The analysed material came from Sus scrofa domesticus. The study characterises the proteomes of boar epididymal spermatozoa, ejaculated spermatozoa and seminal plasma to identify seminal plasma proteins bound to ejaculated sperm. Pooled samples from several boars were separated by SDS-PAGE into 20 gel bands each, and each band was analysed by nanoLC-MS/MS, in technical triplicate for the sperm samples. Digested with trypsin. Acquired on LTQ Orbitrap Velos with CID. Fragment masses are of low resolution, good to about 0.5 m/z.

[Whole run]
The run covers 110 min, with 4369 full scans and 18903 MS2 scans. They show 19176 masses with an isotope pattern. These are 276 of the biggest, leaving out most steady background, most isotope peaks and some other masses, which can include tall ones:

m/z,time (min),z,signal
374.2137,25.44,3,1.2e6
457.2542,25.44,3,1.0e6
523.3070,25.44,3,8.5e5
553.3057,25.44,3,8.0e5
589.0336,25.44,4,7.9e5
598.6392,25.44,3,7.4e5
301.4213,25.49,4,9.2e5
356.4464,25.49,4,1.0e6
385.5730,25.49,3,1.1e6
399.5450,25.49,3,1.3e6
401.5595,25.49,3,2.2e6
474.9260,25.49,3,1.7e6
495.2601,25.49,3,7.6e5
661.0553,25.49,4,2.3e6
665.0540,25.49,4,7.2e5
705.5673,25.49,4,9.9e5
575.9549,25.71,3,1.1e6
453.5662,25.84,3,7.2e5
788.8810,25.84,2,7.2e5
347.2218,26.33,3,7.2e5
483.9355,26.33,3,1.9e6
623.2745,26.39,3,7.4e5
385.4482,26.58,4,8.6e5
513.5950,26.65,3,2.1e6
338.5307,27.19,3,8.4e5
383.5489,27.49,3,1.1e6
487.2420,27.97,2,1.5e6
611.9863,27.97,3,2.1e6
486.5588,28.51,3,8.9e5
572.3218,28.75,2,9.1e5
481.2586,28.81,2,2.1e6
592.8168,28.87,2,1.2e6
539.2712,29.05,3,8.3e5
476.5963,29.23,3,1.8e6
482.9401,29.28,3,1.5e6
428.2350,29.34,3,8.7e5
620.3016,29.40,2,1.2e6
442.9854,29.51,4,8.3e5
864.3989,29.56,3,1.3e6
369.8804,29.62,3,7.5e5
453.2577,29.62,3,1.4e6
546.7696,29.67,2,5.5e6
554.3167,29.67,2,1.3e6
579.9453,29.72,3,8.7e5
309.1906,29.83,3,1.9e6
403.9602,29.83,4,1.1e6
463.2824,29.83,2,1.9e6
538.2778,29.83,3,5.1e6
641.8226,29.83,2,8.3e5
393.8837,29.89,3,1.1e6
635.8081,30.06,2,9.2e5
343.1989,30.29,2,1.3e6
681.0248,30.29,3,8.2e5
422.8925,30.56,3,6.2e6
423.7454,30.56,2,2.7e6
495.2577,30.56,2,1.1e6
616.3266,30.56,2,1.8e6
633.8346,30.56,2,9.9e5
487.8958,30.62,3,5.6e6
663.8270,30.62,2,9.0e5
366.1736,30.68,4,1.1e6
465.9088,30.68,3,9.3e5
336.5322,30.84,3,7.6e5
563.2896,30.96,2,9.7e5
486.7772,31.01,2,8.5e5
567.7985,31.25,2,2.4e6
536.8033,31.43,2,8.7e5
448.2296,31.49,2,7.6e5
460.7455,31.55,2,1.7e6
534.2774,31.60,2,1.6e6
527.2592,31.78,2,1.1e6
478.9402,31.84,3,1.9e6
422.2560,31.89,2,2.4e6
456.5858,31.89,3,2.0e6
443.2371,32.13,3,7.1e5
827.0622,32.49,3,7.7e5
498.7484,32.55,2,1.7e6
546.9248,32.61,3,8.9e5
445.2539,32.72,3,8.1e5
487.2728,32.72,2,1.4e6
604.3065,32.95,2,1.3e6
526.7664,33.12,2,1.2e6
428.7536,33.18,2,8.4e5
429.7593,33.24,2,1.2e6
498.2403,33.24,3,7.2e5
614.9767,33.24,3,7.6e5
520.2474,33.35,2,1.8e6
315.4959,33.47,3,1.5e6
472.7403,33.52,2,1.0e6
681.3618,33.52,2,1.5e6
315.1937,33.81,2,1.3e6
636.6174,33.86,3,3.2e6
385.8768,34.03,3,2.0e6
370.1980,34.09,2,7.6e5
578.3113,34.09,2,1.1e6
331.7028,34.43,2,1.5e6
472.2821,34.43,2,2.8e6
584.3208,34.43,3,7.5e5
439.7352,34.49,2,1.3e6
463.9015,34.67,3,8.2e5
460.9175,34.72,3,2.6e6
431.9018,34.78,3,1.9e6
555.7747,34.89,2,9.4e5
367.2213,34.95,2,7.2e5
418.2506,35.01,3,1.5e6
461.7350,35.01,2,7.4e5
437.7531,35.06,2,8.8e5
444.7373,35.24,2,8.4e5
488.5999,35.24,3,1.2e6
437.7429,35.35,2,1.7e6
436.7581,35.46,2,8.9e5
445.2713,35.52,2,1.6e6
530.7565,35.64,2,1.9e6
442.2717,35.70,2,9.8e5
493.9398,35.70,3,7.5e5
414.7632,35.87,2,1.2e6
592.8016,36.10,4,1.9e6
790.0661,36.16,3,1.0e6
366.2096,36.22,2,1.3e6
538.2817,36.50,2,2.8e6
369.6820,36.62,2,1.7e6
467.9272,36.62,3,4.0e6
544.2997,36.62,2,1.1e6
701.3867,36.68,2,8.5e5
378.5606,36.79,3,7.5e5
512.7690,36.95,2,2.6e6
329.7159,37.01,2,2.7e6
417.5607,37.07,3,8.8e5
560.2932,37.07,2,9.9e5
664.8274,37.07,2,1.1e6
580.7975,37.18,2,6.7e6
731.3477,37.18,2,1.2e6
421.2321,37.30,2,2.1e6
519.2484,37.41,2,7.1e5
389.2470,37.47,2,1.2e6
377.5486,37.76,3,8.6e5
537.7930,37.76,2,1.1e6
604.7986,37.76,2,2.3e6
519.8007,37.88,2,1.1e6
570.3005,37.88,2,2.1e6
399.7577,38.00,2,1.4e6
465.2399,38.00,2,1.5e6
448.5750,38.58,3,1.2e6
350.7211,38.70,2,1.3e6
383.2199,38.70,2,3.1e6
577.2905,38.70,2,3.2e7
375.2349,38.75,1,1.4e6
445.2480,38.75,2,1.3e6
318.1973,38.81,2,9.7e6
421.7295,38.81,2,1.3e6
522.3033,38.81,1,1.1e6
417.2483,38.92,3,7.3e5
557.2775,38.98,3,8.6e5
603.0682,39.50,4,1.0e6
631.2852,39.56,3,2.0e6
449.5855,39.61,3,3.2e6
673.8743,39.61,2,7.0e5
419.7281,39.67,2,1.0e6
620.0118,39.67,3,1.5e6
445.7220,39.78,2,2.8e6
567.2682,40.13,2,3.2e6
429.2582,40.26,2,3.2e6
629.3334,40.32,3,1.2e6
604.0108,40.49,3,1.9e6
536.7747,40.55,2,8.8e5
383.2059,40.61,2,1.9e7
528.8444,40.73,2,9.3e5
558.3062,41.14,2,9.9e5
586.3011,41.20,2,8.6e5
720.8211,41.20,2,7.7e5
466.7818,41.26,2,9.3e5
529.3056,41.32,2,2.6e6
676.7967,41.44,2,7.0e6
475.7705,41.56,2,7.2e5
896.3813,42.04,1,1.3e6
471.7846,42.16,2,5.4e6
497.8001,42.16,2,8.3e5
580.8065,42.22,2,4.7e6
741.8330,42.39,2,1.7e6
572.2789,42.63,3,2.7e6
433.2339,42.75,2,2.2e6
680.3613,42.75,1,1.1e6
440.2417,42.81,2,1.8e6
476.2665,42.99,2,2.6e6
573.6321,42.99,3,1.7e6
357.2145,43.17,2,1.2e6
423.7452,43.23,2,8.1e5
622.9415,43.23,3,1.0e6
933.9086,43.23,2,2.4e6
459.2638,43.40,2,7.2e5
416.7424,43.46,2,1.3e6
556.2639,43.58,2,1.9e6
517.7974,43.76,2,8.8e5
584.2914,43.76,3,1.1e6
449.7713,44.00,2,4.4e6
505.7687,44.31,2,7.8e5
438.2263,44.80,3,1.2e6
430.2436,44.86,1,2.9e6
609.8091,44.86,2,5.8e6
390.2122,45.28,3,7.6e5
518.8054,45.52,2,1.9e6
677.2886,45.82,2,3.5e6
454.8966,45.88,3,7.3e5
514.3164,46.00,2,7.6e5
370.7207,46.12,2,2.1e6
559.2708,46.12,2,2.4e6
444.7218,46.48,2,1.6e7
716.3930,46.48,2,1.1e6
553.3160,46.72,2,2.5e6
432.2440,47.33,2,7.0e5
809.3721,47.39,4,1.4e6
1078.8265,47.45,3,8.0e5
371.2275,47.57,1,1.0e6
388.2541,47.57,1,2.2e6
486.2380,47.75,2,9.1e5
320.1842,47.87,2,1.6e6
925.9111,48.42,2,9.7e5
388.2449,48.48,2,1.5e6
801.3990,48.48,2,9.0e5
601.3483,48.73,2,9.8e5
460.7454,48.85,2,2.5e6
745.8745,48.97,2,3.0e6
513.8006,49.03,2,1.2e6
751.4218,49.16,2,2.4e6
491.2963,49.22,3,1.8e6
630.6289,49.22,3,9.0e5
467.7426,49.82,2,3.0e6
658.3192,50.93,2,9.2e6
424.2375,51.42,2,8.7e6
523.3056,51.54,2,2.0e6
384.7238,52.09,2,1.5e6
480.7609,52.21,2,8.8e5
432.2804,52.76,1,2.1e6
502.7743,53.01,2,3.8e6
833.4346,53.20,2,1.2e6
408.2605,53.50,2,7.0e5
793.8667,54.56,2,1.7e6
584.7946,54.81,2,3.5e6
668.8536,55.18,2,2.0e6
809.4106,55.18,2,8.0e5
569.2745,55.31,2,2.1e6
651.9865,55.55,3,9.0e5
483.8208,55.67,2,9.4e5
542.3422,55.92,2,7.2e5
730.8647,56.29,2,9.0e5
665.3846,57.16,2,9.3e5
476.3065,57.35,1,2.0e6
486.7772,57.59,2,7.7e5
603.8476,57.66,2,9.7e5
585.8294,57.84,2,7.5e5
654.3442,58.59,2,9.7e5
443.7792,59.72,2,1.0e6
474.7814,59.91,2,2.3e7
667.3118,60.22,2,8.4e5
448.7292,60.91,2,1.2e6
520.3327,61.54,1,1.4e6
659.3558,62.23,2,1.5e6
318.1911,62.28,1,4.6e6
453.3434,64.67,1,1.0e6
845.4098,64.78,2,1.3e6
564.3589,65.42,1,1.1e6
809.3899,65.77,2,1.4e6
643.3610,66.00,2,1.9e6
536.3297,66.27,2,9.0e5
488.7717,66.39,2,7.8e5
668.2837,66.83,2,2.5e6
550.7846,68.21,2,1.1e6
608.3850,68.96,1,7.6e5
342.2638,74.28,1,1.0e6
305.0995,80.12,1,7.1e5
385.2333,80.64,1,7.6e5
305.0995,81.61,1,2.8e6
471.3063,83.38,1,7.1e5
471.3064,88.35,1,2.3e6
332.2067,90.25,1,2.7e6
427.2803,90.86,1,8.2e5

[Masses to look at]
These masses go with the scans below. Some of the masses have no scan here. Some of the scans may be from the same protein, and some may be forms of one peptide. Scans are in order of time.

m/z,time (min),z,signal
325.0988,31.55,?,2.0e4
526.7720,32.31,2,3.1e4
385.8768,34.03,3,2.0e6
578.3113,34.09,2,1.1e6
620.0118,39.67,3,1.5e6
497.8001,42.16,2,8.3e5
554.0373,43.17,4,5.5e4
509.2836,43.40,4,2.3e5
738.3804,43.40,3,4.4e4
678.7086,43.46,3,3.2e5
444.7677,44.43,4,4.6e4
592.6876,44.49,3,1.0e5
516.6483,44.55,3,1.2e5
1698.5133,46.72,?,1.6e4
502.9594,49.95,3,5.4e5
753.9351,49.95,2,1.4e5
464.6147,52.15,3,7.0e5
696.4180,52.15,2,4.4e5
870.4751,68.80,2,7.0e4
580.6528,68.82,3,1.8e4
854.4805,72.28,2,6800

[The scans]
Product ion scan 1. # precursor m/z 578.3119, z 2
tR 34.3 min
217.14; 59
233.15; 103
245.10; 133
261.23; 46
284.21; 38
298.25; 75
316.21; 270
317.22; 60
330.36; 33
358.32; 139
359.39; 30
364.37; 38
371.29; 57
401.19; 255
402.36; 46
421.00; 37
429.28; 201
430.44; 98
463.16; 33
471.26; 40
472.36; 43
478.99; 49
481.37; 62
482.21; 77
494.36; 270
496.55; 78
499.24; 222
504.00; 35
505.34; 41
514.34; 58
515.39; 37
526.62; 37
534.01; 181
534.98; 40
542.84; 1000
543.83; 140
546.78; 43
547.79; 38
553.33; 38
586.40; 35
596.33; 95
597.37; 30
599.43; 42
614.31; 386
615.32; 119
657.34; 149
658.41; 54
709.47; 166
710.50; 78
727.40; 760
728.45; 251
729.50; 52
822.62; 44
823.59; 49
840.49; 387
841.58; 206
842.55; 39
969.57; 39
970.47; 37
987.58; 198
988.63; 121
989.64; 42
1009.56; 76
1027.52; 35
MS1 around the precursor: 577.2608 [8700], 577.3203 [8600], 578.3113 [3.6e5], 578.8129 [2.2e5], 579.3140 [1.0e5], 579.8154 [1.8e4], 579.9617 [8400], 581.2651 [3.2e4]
Annotation: 284.21 (y2), 371.29 (y3), 499.24 (y4), 614.31 (y5), 727.40 (y6), 840.49 (y7), 987.58 (y8), 494.36 (y8^2), 542.84 (y9^2), 316.21 (b3), 429.28 (b4), 657.34 (b6), 1009.56 (b9), 481.37 (y4-H2O), 482.21 (y4-NH3), 596.33 (y5-H2O), 709.47 (y6-H2O), 969.57 (y8-H2O), 534.01 (y9-H2O^2), 298.25 (b3-H2O), 401.19 (a4), 514.34 (a5), 615.32 (y5 isotope), 658.41 (b6 isotope), 710.50 (y6-H2O isotope), 728.45 (y6 isotope), 841.58 (y7 isotope), 988.63 (y8 isotope)
Putative IDs:
1. APFILDQSHK	almost certain
Source protein: Golgi associated RAB2 interactor family member 5B (A0A4X1UEF3)

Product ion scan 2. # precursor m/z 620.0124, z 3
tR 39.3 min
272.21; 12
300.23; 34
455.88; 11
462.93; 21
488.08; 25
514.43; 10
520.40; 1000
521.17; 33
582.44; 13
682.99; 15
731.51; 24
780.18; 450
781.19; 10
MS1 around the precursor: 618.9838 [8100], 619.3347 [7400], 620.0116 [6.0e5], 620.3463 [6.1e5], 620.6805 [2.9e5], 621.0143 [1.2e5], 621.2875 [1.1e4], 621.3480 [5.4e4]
Annotation: 462.93 (y10^2), 731.51 (y15^2), 488.08 (y15^3), 780.18 (y16^2), 520.40 (y16^3), 300.23 (b2)
Putative IDs:
1. LWPPPSQKPPAVPAASSK	about even
Source protein: Golgi associated RAB2 interactor family member 5B (A0A4X1UEF3), if the peptide is right

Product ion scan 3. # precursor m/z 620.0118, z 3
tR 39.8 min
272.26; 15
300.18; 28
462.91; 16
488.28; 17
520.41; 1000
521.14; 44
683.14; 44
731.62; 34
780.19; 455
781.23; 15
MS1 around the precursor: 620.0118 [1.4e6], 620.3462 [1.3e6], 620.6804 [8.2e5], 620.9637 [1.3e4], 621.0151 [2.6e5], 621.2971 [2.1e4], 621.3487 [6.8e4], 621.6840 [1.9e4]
Annotation: 683.14 (y14^2), 731.62 (y15^2), 780.19 (y16^2), 520.41 (y16^3), 300.18 (b2)
Putative IDs:
1. LWPPPSQKPPAVPAASSK	about even
Source protein: Golgi associated RAB2 interactor family member 5B (A0A4X1UEF3), if the peptide is right

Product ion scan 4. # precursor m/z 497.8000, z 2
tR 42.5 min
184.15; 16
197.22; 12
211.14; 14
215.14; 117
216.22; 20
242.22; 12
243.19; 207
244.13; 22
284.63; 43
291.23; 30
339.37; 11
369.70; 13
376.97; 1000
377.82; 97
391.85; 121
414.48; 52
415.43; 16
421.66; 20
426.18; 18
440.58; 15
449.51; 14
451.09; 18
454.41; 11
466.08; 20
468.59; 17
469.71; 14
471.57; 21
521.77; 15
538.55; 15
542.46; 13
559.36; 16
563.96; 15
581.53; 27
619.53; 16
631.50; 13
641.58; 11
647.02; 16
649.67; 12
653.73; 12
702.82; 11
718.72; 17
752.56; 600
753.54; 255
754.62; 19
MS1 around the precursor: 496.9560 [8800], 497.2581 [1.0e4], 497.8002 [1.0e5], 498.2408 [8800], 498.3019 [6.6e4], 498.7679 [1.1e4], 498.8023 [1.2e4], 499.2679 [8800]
Annotation: 414.48 (y4), 752.56 (y7), 376.97 (y7^2), 243.19 (b2), 581.53 (b5), 215.14 (a2), 415.43 (y4 isotope), 753.54 (y7 isotope)
Putative IDs:
1. LEPLQGPLK	highly likely
Source protein: Golgi associated RAB2 interactor family member 5B (A0A4X1UEF3)

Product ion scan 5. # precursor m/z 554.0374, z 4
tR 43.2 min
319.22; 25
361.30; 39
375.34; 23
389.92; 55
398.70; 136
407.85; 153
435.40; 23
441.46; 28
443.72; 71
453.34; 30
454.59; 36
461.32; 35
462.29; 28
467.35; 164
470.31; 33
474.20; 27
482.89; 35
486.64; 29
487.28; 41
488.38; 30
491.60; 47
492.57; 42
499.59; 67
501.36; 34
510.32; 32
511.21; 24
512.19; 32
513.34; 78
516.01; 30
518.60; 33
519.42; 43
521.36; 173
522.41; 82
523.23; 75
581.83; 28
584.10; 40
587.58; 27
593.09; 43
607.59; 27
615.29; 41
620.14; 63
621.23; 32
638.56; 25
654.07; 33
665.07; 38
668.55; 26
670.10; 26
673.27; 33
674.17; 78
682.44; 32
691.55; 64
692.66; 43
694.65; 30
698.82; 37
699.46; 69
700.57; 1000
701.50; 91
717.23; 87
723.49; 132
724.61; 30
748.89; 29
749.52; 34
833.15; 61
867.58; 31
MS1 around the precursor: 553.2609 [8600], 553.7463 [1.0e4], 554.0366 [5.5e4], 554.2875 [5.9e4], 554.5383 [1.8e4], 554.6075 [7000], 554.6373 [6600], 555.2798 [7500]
Annotation: 361.30 (y2), 717.23 (y6), 407.85 (y7^2), 453.34 (b4), 700.57 (b13^2), 467.35 (b13^3), 398.70 (y11^3 or y7-H2O^2)
Putative IDs:
1. TLHTPPM(ox)NLAHVAPPASTWR	almost certain
Source protein: Golgi associated RAB2 interactor family member 5B (A0A4X1UEF3)

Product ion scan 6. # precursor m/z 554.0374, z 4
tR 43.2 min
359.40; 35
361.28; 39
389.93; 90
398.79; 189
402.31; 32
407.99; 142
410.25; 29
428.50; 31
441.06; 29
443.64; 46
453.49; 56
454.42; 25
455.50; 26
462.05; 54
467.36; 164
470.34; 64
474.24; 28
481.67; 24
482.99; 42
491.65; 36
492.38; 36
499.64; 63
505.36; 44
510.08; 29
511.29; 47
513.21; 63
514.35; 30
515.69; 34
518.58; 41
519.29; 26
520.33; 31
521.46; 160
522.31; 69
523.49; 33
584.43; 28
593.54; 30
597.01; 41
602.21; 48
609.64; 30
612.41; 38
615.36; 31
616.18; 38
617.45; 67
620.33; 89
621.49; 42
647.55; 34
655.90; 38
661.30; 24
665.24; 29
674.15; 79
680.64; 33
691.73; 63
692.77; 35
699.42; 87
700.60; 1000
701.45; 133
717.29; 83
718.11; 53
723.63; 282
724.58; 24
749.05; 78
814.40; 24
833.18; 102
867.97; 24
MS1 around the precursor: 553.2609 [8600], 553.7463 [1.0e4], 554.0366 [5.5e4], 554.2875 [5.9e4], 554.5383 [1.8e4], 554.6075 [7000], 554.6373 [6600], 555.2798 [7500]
The same precursor as scan 5 and at about the same time. Recurring here: that scan's b13^2, b13^3, y6 and y7^2.
Annotation: 620.33 (y5), 717.29 (y6), 814.40 (y7), 407.99 (y7^2), 700.60 (b13^2), 467.36 (b13^3), 833.18 (b16^2), 699.42 (y6-H2O), 621.49 (y5 isotope)
Putative IDs:
1. TLHTPPM(ox)NLAHVAPPASTWR	almost certain
Source protein: Golgi associated RAB2 interactor family member 5B (A0A4X1UEF3)

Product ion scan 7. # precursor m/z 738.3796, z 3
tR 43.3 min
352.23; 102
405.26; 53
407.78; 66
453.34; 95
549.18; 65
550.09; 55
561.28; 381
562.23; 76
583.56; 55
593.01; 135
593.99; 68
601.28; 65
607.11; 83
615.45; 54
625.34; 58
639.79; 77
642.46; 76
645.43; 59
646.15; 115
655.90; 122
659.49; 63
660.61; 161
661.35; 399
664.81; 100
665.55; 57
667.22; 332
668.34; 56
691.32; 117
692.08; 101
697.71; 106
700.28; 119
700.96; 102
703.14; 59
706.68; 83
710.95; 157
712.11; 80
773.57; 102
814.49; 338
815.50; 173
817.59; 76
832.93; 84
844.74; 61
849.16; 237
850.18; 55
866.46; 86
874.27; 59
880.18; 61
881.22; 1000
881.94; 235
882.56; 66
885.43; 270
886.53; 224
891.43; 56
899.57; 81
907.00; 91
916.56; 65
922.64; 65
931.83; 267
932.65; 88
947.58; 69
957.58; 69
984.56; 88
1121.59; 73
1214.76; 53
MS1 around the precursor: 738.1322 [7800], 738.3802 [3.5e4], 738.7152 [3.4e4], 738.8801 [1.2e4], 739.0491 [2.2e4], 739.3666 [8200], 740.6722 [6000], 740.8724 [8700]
Annotation: 549.18 (y4), 814.49 (y7), 407.78 (y7^2), 885.43 (y8), 984.56 (y9), 1121.59 (y10), 561.28 (y10^2), 881.22 (y16^2), 931.83 (y17^2), 667.22 (y18^3), 352.23 (b3), 453.34 (b4), 664.81 (b12^2), 891.43 (b8-NH3), 655.90 (b12-H2O^2), 700.28 (b13^2 or y6-NH3), 815.50 (y7 isotope)
Putative IDs:
1. TLHTPPM(ox)NLAHVAPPASTWR	highly likely
Source protein: Golgi associated RAB2 interactor family member 5B (A0A4X1UEF3)

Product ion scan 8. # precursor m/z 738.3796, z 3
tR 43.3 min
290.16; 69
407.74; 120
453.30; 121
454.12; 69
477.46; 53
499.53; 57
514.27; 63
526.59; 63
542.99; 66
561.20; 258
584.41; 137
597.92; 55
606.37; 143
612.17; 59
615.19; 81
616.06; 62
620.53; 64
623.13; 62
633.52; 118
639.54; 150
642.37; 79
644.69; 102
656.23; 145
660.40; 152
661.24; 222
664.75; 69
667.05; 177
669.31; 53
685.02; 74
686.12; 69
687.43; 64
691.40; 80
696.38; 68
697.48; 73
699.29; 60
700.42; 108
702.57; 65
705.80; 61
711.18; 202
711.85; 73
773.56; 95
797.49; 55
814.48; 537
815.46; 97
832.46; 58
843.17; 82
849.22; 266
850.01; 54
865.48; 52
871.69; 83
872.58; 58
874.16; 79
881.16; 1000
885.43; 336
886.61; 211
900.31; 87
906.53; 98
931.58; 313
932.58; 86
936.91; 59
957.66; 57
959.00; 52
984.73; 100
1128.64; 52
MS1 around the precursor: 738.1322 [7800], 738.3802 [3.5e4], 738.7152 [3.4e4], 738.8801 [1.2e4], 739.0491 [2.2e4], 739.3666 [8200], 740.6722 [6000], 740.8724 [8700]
The same precursor as scan 7 and at about the same time. Shared peaks include that scan's b4, y7, y7^2, y8, y9, y10^2, y16^2 and y17^2.
Annotation: 620.53 (y5), 814.48 (y7), 407.74 (y7^2), 885.43 (y8), 984.73 (y9), 561.20 (y10^2), 832.46 (y15^2), 881.16 (y16^2), 931.58 (y17^2), 453.30 (b4), 615.19 (b11^2), 606.37 (b11-H2O^2), 700.42 (b13^2 or y6-NH3), 815.46 (y7 isotope), 886.61 (y8 isotope)
Putative IDs:
1. TLHTPPM(ox)NLAHVAPPASTWR	highly likely
Source protein: Golgi associated RAB2 interactor family member 5B (A0A4X1UEF3)

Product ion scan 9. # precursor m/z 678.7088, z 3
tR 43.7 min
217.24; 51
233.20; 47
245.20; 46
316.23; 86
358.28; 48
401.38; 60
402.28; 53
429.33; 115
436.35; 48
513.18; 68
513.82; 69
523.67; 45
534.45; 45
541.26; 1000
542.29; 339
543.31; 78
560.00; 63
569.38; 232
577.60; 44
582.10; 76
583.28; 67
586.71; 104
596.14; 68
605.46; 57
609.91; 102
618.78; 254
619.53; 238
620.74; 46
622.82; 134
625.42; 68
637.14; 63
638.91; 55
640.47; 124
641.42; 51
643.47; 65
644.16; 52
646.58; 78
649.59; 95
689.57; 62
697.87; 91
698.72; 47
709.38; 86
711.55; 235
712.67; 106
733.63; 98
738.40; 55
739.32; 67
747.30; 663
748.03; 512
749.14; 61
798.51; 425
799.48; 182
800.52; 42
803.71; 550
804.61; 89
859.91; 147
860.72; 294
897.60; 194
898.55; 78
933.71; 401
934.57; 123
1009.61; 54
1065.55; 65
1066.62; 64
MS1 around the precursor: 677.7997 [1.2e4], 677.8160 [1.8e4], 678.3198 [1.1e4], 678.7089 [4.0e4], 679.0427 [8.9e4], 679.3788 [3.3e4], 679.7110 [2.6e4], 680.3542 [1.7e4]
Compared with scan 1, this peptide measures about 878.50 Da heavier. Shared peaks include scan 1's b3, b4 and b9. Shifted by that mass, divided by the ion's charge: scan 1's y8^2 to 933.71 (y17^2 here).
Annotation: 541.26 (y5), 640.47 (y6), 711.55 (y7), 798.51 (y8), 897.60 (y9), 582.10 (y11^2), 625.42 (y12^2), 803.71 (y15^2), 859.91 (y16^2), 933.71 (y17^2), 622.82 (y17^3), 316.23 (b3), 429.33 (b4), 1009.61 (b9), 569.38 (b10^2), 618.78 (b11^2), 697.87 (b13^2), 609.91 (b11-H2O^2), 747.30 (y14^2 or b14^2), 542.29 (y5 isotope), 641.42 (y6 isotope), 712.67 (y7 isotope), 799.48 (y8 isotope), 898.55 (y9 isotope)
Putative IDs:
1. APFILDQSHKVSAVPATPR	almost certain
Source protein: Golgi associated RAB2 interactor family member 5B (A0A4X1UEF3)

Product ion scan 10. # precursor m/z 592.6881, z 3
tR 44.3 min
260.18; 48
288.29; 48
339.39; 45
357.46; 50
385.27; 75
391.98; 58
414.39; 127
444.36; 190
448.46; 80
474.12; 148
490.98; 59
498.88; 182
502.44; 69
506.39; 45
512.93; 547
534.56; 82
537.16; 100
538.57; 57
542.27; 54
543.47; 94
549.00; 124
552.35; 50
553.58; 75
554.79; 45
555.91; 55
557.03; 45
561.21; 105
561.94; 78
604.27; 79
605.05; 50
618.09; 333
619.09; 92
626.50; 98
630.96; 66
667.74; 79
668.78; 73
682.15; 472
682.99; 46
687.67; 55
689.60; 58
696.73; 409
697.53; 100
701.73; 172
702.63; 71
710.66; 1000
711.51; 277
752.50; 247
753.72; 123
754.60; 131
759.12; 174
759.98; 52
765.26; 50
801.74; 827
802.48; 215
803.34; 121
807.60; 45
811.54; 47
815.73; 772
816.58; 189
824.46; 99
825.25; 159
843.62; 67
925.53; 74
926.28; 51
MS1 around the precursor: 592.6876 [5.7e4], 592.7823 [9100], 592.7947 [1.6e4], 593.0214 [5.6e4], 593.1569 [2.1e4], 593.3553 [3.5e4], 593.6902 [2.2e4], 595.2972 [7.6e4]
Annotation: 260.18 (y2), 414.39 (y4), 542.27 (y5), 752.50 (y7), 696.73 (y12^2), 385.27 (b3), 626.50 (b5), 448.46 (b7^2), 512.93 (b8^2), 561.21 (b9^2), 618.09 (b10^2), 682.15 (b11^2), 710.66 (b12^2), 474.12 (b12^3), 759.12 (b13^2), 815.73 (b14^2)
Putative IDs:
1. LRDIQRLEPLQGPLK	almost certain
Source protein: Golgi associated RAB2 interactor family member 5B (A0A4X1UEF3)

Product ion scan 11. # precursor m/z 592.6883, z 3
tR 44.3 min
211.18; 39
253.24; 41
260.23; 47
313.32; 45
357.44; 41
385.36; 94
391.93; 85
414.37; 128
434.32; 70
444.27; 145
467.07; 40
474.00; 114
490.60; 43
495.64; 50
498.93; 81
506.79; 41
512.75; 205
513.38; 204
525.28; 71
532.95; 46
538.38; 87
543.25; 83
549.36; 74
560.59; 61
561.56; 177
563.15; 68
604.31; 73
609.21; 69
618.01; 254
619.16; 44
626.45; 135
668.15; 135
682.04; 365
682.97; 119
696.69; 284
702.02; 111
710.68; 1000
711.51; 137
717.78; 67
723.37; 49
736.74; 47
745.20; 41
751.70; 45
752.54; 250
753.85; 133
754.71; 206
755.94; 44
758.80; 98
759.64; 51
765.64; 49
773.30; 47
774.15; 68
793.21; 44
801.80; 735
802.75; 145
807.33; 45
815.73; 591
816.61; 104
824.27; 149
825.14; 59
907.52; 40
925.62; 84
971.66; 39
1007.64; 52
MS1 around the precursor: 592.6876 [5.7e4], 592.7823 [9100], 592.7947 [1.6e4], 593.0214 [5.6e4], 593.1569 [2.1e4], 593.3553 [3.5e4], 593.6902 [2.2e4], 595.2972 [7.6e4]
Same precursor as scan 10 and at about the same time. Recurring here: scan 10's b10^2, b11^2, b12^2, b14^2, y2, y4, y7 and y12^2.
Annotation: 260.23 (y2), 414.37 (y4), 752.54 (y7), 696.69 (y12^2), 753.85 (y13^2), 385.36 (b3), 626.45 (b5), 391.93 (b6^2), 512.75 (b8^2), 561.56 (b9^2), 618.01 (b10^2), 682.04 (b11^2), 710.68 (b12^2), 815.73 (b14^2), 253.24 (b2-NH3)
Putative IDs:
1. LRDIQRLEPLQGPLK	almost certain
Source protein: Golgi associated RAB2 interactor family member 5B (A0A4X1UEF3)

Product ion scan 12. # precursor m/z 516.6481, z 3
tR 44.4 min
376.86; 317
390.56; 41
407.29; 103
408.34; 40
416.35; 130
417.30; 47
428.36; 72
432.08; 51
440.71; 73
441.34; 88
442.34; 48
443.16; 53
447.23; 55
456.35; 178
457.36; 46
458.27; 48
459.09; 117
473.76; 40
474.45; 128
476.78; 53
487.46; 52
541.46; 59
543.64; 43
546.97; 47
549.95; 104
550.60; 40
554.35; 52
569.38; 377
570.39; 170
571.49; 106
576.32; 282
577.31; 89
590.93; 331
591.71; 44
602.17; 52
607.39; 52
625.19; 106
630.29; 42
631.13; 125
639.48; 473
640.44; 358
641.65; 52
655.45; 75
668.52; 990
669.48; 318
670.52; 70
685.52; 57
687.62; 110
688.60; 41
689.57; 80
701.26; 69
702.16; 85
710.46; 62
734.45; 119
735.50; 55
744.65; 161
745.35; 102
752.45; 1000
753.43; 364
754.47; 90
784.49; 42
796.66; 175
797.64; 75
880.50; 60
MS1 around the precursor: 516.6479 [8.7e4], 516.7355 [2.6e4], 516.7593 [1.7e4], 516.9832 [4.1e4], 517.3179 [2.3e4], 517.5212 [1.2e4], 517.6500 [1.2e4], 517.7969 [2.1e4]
Annotation: 407.29 (y3), 554.35 (y4), 655.45 (y5), 752.45 (y6), 376.86 (y6^2), 880.50 (y7), 546.97 (y9^2), 456.35 (b4), 569.38 (b5), 668.52 (b6), 796.66 (b7), 734.45 (y6-H2O), 687.62 (y12-H2O^2), 408.34 (y3 isotope), 457.36 (b4 isotope), 570.39 (b5 isotope), 669.48 (b6 isotope), 735.50 (y6-H2O isotope), 753.43 (y6 isotope), 797.64 (b7 isotope)
Putative IDs:
1. RSVLLVKPTFPYK	almost certain
Source protein: Golgi associated RAB2 interactor family member 5B (A0A4X1UEF3)

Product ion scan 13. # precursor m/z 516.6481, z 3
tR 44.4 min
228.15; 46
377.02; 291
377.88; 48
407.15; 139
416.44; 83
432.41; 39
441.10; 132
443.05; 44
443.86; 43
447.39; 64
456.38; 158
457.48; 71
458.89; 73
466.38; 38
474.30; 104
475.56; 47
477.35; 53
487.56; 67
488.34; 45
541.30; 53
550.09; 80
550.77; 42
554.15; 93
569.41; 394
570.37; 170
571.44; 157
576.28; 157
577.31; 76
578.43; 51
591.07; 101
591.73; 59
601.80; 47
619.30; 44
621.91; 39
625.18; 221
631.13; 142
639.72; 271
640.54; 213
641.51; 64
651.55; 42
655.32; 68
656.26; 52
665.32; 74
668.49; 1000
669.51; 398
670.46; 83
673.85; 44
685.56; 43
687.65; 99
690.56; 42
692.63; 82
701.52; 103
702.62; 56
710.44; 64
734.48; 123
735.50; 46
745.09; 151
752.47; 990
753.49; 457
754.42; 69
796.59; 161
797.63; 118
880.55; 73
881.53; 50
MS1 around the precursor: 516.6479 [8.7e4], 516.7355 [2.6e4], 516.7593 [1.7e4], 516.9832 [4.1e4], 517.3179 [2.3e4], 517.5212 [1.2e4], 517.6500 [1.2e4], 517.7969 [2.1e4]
Same precursor as scan 12 and at about the same time. Shared peaks include that scan's b5, b6, b7, y3, y5, y6, y6^2 and y7.
Annotation: 407.15 (y3), 655.32 (y5), 752.47 (y6), 377.02 (y6^2), 880.55 (y7), 441.10 (y7^2), 456.38 (b4), 569.41 (b5), 668.49 (b6), 796.59 (b7), 447.39 (b8^2), 701.52 (b12^2), 687.65 (y12-H2O^2), 692.63 (b12-H2O^2), 570.37 (b5 isotope), 669.51 (b6 isotope), 753.49 (y6 isotope), 881.53 (y7 isotope)
Putative IDs:
1. RSVLLVKPTFPYK	almost certain
Source protein: Golgi associated RAB2 interactor family member 5B (A0A4X1UEF3)

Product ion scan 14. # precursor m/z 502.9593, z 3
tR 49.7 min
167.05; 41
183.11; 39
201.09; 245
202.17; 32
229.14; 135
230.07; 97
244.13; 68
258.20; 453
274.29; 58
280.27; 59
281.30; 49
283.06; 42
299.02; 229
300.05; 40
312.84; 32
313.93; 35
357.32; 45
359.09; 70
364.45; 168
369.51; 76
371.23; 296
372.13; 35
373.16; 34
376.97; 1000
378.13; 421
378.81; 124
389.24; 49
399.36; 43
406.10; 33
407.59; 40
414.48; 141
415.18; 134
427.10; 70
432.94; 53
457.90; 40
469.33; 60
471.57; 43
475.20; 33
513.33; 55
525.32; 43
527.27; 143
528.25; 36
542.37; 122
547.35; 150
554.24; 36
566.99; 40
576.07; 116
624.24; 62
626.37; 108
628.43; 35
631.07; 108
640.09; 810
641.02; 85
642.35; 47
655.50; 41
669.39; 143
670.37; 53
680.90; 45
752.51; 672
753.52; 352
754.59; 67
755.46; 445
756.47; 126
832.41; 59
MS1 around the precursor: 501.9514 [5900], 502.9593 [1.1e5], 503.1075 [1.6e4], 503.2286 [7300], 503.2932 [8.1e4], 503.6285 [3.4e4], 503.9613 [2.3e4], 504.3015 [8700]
Against scan 10, the neutral mass is about 269.19 Da lighter. The peaks in common include scan 10's y4, y5 and y7. Shifted by that mass, divided by the ion's charge: that scan's b11^2 to 547.35 (b9^2 here), b14^2 to 680.90 (b12^2 here).
Annotation: 414.48 (y4), 542.37 (y5), 655.50 (y6), 752.51 (y7), 376.97 (y7^2), 640.09 (y11^2), 229.14 (b2), 513.33 (b4), 626.37 (b5), 755.46 (b6), 547.35 (b9^2), 680.90 (b12^2), 525.32 (y5-NH3), 631.07 (y11-H2O^2), 201.09 (a2), 576.07 (y10^2 or b10^2), 753.52 (y7 isotope), 756.47 (b6 isotope)
Putative IDs:
1. DIQRLEPLQGPLK	almost certain
Source protein: Golgi associated RAB2 interactor family member 5B (A0A4X1UEF3)

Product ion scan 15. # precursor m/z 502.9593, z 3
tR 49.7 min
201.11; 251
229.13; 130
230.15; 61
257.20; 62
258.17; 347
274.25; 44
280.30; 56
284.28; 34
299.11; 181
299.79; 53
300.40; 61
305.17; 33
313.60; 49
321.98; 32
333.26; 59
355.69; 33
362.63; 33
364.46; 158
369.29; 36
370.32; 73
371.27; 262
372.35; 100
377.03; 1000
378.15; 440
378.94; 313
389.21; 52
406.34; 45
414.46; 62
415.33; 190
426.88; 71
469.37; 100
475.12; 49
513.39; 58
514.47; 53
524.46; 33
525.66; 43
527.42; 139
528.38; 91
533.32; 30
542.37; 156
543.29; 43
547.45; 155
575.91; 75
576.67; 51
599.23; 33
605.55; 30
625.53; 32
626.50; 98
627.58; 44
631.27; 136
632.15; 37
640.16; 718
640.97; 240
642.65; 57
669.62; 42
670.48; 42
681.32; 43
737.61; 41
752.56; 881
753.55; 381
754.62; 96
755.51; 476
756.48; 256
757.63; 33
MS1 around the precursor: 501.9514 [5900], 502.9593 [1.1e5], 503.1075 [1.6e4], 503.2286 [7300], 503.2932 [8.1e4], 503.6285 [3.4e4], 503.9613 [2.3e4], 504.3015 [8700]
The same precursor as scan 14 and at about the same time. The peaks in common include scan 14's b4, b5, b6, b9^2, y5, y7, y7^2 and y11^2.
Annotation: 542.37 (y5), 752.56 (y7), 377.03 (y7^2), 640.16 (y11^2), 229.13 (b2), 513.39 (b4), 626.50 (b5), 755.51 (b6), 547.45 (b9^2), 201.11 (a2), 543.29 (y5 isotope), 627.58 (b5 isotope), 753.55 (y7 isotope), 756.48 (b6 isotope)
Putative IDs:
1. DIQRLEPLQGPLK	almost certain
Source protein: Golgi associated RAB2 interactor family member 5B (A0A4X1UEF3)

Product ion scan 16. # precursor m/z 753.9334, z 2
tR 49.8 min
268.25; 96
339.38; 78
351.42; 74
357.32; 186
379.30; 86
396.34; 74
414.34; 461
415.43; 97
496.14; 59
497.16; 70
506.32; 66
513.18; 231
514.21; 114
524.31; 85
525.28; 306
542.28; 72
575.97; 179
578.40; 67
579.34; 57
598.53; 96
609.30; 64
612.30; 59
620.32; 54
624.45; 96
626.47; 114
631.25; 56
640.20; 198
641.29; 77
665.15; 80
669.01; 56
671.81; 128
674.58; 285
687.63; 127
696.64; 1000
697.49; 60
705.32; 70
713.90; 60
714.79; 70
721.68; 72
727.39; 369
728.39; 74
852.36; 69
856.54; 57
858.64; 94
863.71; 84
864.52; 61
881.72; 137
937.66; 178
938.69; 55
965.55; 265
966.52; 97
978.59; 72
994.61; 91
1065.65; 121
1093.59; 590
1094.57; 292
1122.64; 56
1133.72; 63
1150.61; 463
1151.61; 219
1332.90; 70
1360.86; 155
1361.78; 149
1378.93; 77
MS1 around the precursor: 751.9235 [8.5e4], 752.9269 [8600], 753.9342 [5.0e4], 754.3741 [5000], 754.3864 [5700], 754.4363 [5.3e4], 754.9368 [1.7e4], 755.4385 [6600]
The same neutral mass as scan 14, in a different charge state and at about the same time. Shared peaks include that scan's b4, b5, y4, y5 and y11^2.
Annotation: 414.34 (y4), 542.28 (y5), 881.72 (y8), 994.61 (y9), 640.20 (y11^2), 696.64 (y12^2), 513.18 (b4), 626.47 (b5), 852.36 (b7), 965.55 (b8), 1093.59 (b9), 624.45 (b11^2), 1360.86 (b12), 396.34 (y4-H2O), 524.31 (y5-H2O), 525.28 (y5-NH3), 687.63 (y12-H2O^2), 496.14 (b4-NH3), 609.30 (b5-NH3), 598.53 (a5), 937.66 (a8), 1065.65 (a9), 1122.64 (a10), 1332.90 (a12), 357.32 (y3 or b3), 575.97 (y10^2 or b10^2), 1150.61 (y10 or b10), 415.43 (y4 isotope), 966.52 (b8 isotope), 1094.57 (b9 isotope), 1361.78 (b12 isotope)
Putative IDs:
1. DIQRLEPLQGPLK	almost certain
Source protein: Golgi associated RAB2 interactor family member 5B (A0A4X1UEF3)

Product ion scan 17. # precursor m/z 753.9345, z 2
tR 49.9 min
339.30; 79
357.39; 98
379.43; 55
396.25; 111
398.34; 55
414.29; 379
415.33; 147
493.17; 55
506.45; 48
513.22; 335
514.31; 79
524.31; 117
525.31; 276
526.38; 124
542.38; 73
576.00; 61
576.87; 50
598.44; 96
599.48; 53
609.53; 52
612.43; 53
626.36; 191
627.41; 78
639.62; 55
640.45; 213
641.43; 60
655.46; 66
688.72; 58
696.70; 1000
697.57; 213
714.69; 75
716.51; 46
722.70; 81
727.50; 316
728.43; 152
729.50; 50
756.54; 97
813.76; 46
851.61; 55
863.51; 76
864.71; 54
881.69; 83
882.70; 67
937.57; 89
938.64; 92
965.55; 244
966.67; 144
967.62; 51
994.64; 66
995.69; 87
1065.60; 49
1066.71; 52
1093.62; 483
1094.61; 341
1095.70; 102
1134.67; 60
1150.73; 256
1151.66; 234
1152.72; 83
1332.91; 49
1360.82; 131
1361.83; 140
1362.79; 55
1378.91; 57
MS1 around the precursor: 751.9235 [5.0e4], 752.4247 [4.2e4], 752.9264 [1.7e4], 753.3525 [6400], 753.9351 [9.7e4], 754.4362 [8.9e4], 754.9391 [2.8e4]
Same neutral mass as scan 14, in a different charge state and at about the same time. Recurring here: scan 14's b4, b5, y4, y5 and y6.
Annotation: 414.29 (y4), 542.38 (y5), 655.46 (y6), 881.69 (y8), 994.64 (y9), 1150.73 (y10), 696.70 (y12^2), 513.22 (b4), 626.36 (b5), 965.55 (b8), 1093.62 (b9), 1360.82 (b12), 396.25 (y4-H2O), 524.31 (y5-H2O), 525.31 (y5-NH3), 863.51 (y8-H2O), 598.44 (a5), 937.57 (a8), 1065.60 (a9), 357.39 (y3 or b3), 415.33 (y4 isotope), 514.31 (b4 isotope), 526.38 (y5-NH3 isotope), 627.41 (b5 isotope), 864.71 (y8-H2O isotope), 966.67 (b8 isotope), 1094.61 (b9 isotope), 1151.66 (y10 isotope), 1361.83 (b12 isotope)
Putative IDs:
1. DIQRLEPLQGPLK	almost certain
Source protein: Golgi associated RAB2 interactor family member 5B (A0A4X1UEF3)

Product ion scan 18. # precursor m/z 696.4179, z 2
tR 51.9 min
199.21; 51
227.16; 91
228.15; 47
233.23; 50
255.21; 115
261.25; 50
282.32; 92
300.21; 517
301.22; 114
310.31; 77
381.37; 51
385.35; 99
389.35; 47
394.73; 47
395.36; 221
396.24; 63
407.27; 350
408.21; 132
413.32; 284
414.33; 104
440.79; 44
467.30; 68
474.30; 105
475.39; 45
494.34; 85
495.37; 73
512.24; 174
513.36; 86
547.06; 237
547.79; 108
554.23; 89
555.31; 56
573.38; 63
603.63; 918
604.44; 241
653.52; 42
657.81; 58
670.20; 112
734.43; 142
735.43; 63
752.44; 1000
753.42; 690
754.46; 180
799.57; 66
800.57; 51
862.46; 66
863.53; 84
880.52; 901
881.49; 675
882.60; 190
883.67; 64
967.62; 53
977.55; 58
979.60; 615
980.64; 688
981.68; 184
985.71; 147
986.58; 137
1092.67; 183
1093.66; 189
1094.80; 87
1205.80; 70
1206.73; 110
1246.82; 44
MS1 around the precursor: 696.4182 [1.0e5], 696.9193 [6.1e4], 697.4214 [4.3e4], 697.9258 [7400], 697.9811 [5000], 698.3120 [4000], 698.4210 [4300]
Against scan 12, this peptide measures about 156.10 Da lighter. Recurring here: that scan's y3, y4, y6, y7 and y9^2. Moved by the same mass: scan 12's b4 to 300.21 (b3 here), b5 to 413.32 (b4 here), b6 to 512.24 (b5 here).
Annotation: 310.31 (y2), 407.27 (y3), 554.23 (y4), 752.44 (y6), 880.52 (y7), 440.79 (y7^2), 979.60 (y8), 1092.67 (y9), 547.06 (y9^2), 1205.80 (y10), 603.63 (y10^2), 300.21 (b3), 413.32 (b4), 512.24 (b5), 985.71 (b9), 389.35 (y3-H2O), 734.43 (y6-H2O), 862.46 (y7-H2O), 863.53 (y7-NH3), 282.32 (b3-H2O), 395.36 (b4-H2O), 494.34 (b5-H2O), 967.62 (b9-H2O), 385.35 (a4), 408.21 (y3 isotope), 414.33 (b4 isotope)
Putative IDs:
1. SVLLVKPTFPYK	almost certain
Source protein: Golgi associated RAB2 interactor family member 5B (A0A4X1UEF3)

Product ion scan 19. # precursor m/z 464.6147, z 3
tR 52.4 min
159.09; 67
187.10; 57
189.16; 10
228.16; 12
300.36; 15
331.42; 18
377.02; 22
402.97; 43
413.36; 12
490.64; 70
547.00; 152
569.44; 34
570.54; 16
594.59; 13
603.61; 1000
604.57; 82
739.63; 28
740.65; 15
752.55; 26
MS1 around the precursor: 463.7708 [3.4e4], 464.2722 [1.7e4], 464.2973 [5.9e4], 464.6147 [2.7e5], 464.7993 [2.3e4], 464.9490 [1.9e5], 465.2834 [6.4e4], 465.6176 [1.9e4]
The same neutral mass as scan 18, at another charge and at about the same time. Shared peaks include scan 18's b4, y6, y9^2 and y10^2.
Annotation: 752.55 (y6), 377.02 (y6^2), 490.64 (y8^2), 547.00 (y9^2), 603.61 (y10^2), 402.97 (y10^3), 187.10 (b2), 413.36 (b4), 159.09 (a2)
Putative IDs:
1. SVLLVKPTFPYK	highly likely
Source protein: Golgi associated RAB2 interactor family member 5B (A0A4X1UEF3)

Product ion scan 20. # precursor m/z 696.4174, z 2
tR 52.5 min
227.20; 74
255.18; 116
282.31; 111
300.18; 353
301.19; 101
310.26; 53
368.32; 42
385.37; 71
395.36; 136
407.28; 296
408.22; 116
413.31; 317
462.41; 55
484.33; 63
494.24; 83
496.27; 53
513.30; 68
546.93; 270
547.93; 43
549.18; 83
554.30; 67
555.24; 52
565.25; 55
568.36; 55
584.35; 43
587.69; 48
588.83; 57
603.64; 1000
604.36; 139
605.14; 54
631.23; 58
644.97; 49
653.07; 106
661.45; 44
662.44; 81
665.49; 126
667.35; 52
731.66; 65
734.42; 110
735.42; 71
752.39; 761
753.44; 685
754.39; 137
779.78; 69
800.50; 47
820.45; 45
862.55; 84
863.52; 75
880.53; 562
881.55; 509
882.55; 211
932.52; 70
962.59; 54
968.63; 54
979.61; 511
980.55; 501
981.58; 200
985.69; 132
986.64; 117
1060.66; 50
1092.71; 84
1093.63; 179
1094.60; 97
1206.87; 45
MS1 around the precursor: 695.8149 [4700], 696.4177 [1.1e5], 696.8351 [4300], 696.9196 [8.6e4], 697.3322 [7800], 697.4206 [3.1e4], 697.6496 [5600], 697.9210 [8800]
Same precursor as scan 18. Shared peaks include scan 18's y3, y4, y6, y7, y8, y9, y9^2 and y10^2.
Annotation: 310.26 (y2), 407.28 (y3), 554.30 (y4), 752.39 (y6), 880.53 (y7), 979.61 (y8), 1092.71 (y9), 546.93 (y9^2), 603.64 (y10^2), 653.07 (y11^2), 300.18 (b3), 413.31 (b4), 985.69 (b9), 734.42 (y6-H2O), 862.55 (y7-H2O), 962.59 (y8-NH3), 282.31 (b3-H2O), 395.36 (b4-H2O), 494.24 (b5-H2O), 968.63 (b9-NH3), 385.37 (a4)
Putative IDs:
1. SVLLVKPTFPYK	almost certain
Source protein: Golgi associated RAB2 interactor family member 5B (A0A4X1UEF3)

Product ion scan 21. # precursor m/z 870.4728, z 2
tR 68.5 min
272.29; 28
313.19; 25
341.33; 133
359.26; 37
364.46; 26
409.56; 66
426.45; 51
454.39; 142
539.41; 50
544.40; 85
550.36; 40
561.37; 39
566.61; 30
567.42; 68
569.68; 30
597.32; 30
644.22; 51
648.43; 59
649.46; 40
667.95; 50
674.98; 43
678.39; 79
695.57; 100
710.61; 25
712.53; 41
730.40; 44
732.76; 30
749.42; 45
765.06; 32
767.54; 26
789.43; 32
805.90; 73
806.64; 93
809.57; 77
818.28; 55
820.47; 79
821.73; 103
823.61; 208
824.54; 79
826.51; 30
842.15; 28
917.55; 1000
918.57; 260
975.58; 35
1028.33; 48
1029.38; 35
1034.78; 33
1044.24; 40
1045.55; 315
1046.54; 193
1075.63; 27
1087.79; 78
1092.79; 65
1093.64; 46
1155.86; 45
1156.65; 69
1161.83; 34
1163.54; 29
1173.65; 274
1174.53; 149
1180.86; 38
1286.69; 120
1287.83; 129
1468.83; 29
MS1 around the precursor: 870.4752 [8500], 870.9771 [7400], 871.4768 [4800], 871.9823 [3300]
Annotation: 272.29 (y2), 561.37 (y4), 648.43 (y5), 749.42 (y6), 820.47 (y7), 917.55 (y8), 1045.55 (y9), 1173.65 (y10), 1286.69 (y11), 341.33 (b3), 454.39 (b4), 567.42 (b5), 695.57 (b6), 823.61 (b7), 1092.79 (b10), 1468.83 (b13), 544.40 (y4-NH3), 1156.65 (y10-NH3), 550.36 (b5-NH3), 806.64 (b7-NH3), 1075.63 (b10-NH3), 1161.83 (b11-H2O), 426.45 (a4), 539.41 (a5), 824.54 (b7 isotope), 918.57 (y8 isotope), 1046.54 (y9 isotope), 1093.64 (b10 isotope), 1174.53 (y10 isotope)
Putative IDs:
1. LINLLQQPATSW(diox)APR	highly likely
Source protein: Golgi associated RAB2 interactor family member 5B (A0A4X1UEF3)

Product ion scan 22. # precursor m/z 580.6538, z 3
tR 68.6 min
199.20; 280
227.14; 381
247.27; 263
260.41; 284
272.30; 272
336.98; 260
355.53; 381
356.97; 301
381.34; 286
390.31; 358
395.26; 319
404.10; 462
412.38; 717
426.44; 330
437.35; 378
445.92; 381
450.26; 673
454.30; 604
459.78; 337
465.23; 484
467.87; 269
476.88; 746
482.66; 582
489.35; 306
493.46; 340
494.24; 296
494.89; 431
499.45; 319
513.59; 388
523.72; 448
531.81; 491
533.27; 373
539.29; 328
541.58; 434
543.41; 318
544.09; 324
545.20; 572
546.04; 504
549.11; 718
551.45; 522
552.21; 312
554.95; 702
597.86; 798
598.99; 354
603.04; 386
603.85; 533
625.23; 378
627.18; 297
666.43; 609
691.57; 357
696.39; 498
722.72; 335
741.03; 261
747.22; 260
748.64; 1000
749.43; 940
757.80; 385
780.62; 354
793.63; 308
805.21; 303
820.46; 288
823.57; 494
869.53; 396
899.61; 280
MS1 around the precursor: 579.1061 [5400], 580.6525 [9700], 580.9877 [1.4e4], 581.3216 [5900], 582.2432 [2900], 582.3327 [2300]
Same neutral mass as scan 21, at another charge and at about the same time. Recurring here: that scan's b4, b7, y2 and y7.
Annotation: 272.30 (y2), 820.46 (y7), 757.80 (y13^2), 227.14 (b2), 454.30 (b4), 823.57 (b7), 412.38 (b7^2), 199.20 (a2)
Putative IDs:
1. LINLLQQPATSW(diox)APR	highly likely
Source protein: Golgi associated RAB2 interactor family member 5B (A0A4X1UEF3)

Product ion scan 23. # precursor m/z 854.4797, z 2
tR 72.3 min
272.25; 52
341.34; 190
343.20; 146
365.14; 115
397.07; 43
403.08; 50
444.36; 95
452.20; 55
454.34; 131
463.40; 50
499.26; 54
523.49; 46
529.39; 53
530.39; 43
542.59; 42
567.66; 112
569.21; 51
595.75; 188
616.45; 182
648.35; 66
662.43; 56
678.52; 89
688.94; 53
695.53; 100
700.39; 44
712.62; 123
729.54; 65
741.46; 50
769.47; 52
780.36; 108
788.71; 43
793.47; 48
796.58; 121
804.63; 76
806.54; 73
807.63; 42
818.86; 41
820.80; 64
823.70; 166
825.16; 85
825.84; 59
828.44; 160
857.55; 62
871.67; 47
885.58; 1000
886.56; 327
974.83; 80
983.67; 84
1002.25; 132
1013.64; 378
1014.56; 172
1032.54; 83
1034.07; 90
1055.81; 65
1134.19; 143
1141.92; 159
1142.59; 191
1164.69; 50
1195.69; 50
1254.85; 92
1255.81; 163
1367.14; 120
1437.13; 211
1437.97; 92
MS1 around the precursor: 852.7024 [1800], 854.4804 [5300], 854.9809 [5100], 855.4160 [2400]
Against scan 21, the neutral mass is about 31.99 Da lighter. Recurring here: that scan's b3, b4, b5, b6, b7 and y2. Shifted by that mass: that scan's b13 to 1437.13, y4 to 529.39, y5 to 616.45, y7 to 788.71, y8 to 885.58.
Annotation: 272.25 (y2), 343.20 (y3), 529.39 (y4), 616.45 (y5), 788.71 (y7), 885.58 (y8), 1013.64 (y9), 1141.92 (y10), 1254.85 (y11), 741.46 (y13^2), 341.34 (b3), 454.34 (b4), 567.66 (b5), 695.53 (b6), 823.70 (b7), 1437.13 (b13), 700.39 (y6-NH3), 678.52 (b6-NH3), 806.54 (b7-NH3), 974.83 (b9-NH3), 807.63 (b7-NH3 isotope), 886.56 (y8 isotope), 1014.56 (y9 isotope), 1437.97 (b13 isotope)
Putative IDs:
1. LINLLQQPATSWAPR	almost certain
Source protein: Golgi associated RAB2 interactor family member 5B (A0A4X1UEF3)

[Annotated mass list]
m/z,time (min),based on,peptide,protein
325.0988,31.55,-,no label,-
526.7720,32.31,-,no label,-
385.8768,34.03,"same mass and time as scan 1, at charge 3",APFILDQSHK,Golgi associated RAB2 interactor family member 5B (A0A4X1UEF3)
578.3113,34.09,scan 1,APFILDQSHK,Golgi associated RAB2 interactor family member 5B (A0A4X1UEF3)
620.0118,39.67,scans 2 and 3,LWPPPSQKPPAVPAASSK (uncertain),"Golgi associated RAB2 interactor family member 5B (A0A4X1UEF3), if the peptide is right"
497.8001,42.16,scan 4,LEPLQGPLK,Golgi associated RAB2 interactor family member 5B (A0A4X1UEF3)
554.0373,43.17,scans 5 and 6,TLHTPPM(ox)NLAHVAPPASTWR,Golgi associated RAB2 interactor family member 5B (A0A4X1UEF3)
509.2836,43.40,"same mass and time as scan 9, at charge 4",APFILDQSHKVSAVPATPR,Golgi associated RAB2 interactor family member 5B (A0A4X1UEF3)
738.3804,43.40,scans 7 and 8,TLHTPPM(ox)NLAHVAPPASTWR,Golgi associated RAB2 interactor family member 5B (A0A4X1UEF3)
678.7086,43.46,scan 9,APFILDQSHKVSAVPATPR,Golgi associated RAB2 interactor family member 5B (A0A4X1UEF3)
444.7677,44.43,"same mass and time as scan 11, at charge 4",LRDIQRLEPLQGPLK,Golgi associated RAB2 interactor family member 5B (A0A4X1UEF3)
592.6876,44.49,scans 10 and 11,LRDIQRLEPLQGPLK,Golgi associated RAB2 interactor family member 5B (A0A4X1UEF3)
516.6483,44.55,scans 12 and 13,RSVLLVKPTFPYK,Golgi associated RAB2 interactor family member 5B (A0A4X1UEF3)
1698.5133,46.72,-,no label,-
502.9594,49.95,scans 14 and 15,DIQRLEPLQGPLK,Golgi associated RAB2 interactor family member 5B (A0A4X1UEF3)
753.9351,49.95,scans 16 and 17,DIQRLEPLQGPLK,Golgi associated RAB2 interactor family member 5B (A0A4X1UEF3)
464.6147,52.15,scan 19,SVLLVKPTFPYK,Golgi associated RAB2 interactor family member 5B (A0A4X1UEF3)
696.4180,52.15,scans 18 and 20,SVLLVKPTFPYK,Golgi associated RAB2 interactor family member 5B (A0A4X1UEF3)
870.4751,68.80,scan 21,LINLLQQPATSW(diox)APR,Golgi associated RAB2 interactor family member 5B (A0A4X1UEF3)
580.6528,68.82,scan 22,LINLLQQPATSW(diox)APR,Golgi associated RAB2 interactor family member 5B (A0A4X1UEF3)
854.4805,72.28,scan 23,LINLLQQPATSWAPR,Golgi associated RAB2 interactor family member 5B (A0A4X1UEF3)

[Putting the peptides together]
- Scans 1, 4, 5, 6, 7, 8, 9, 10, 11, 12, 13, 14, 15, 16, 17, 18, 19, 20, 21, 22 and 23: 9 peptides of Golgi associated RAB2 interactor family member 5B (A0A4X1UEF3). These scans cover residues 4-18, 152-186, 195-207 and 411-429 of its 892 residues. Scans 2 and 3 may belong here too.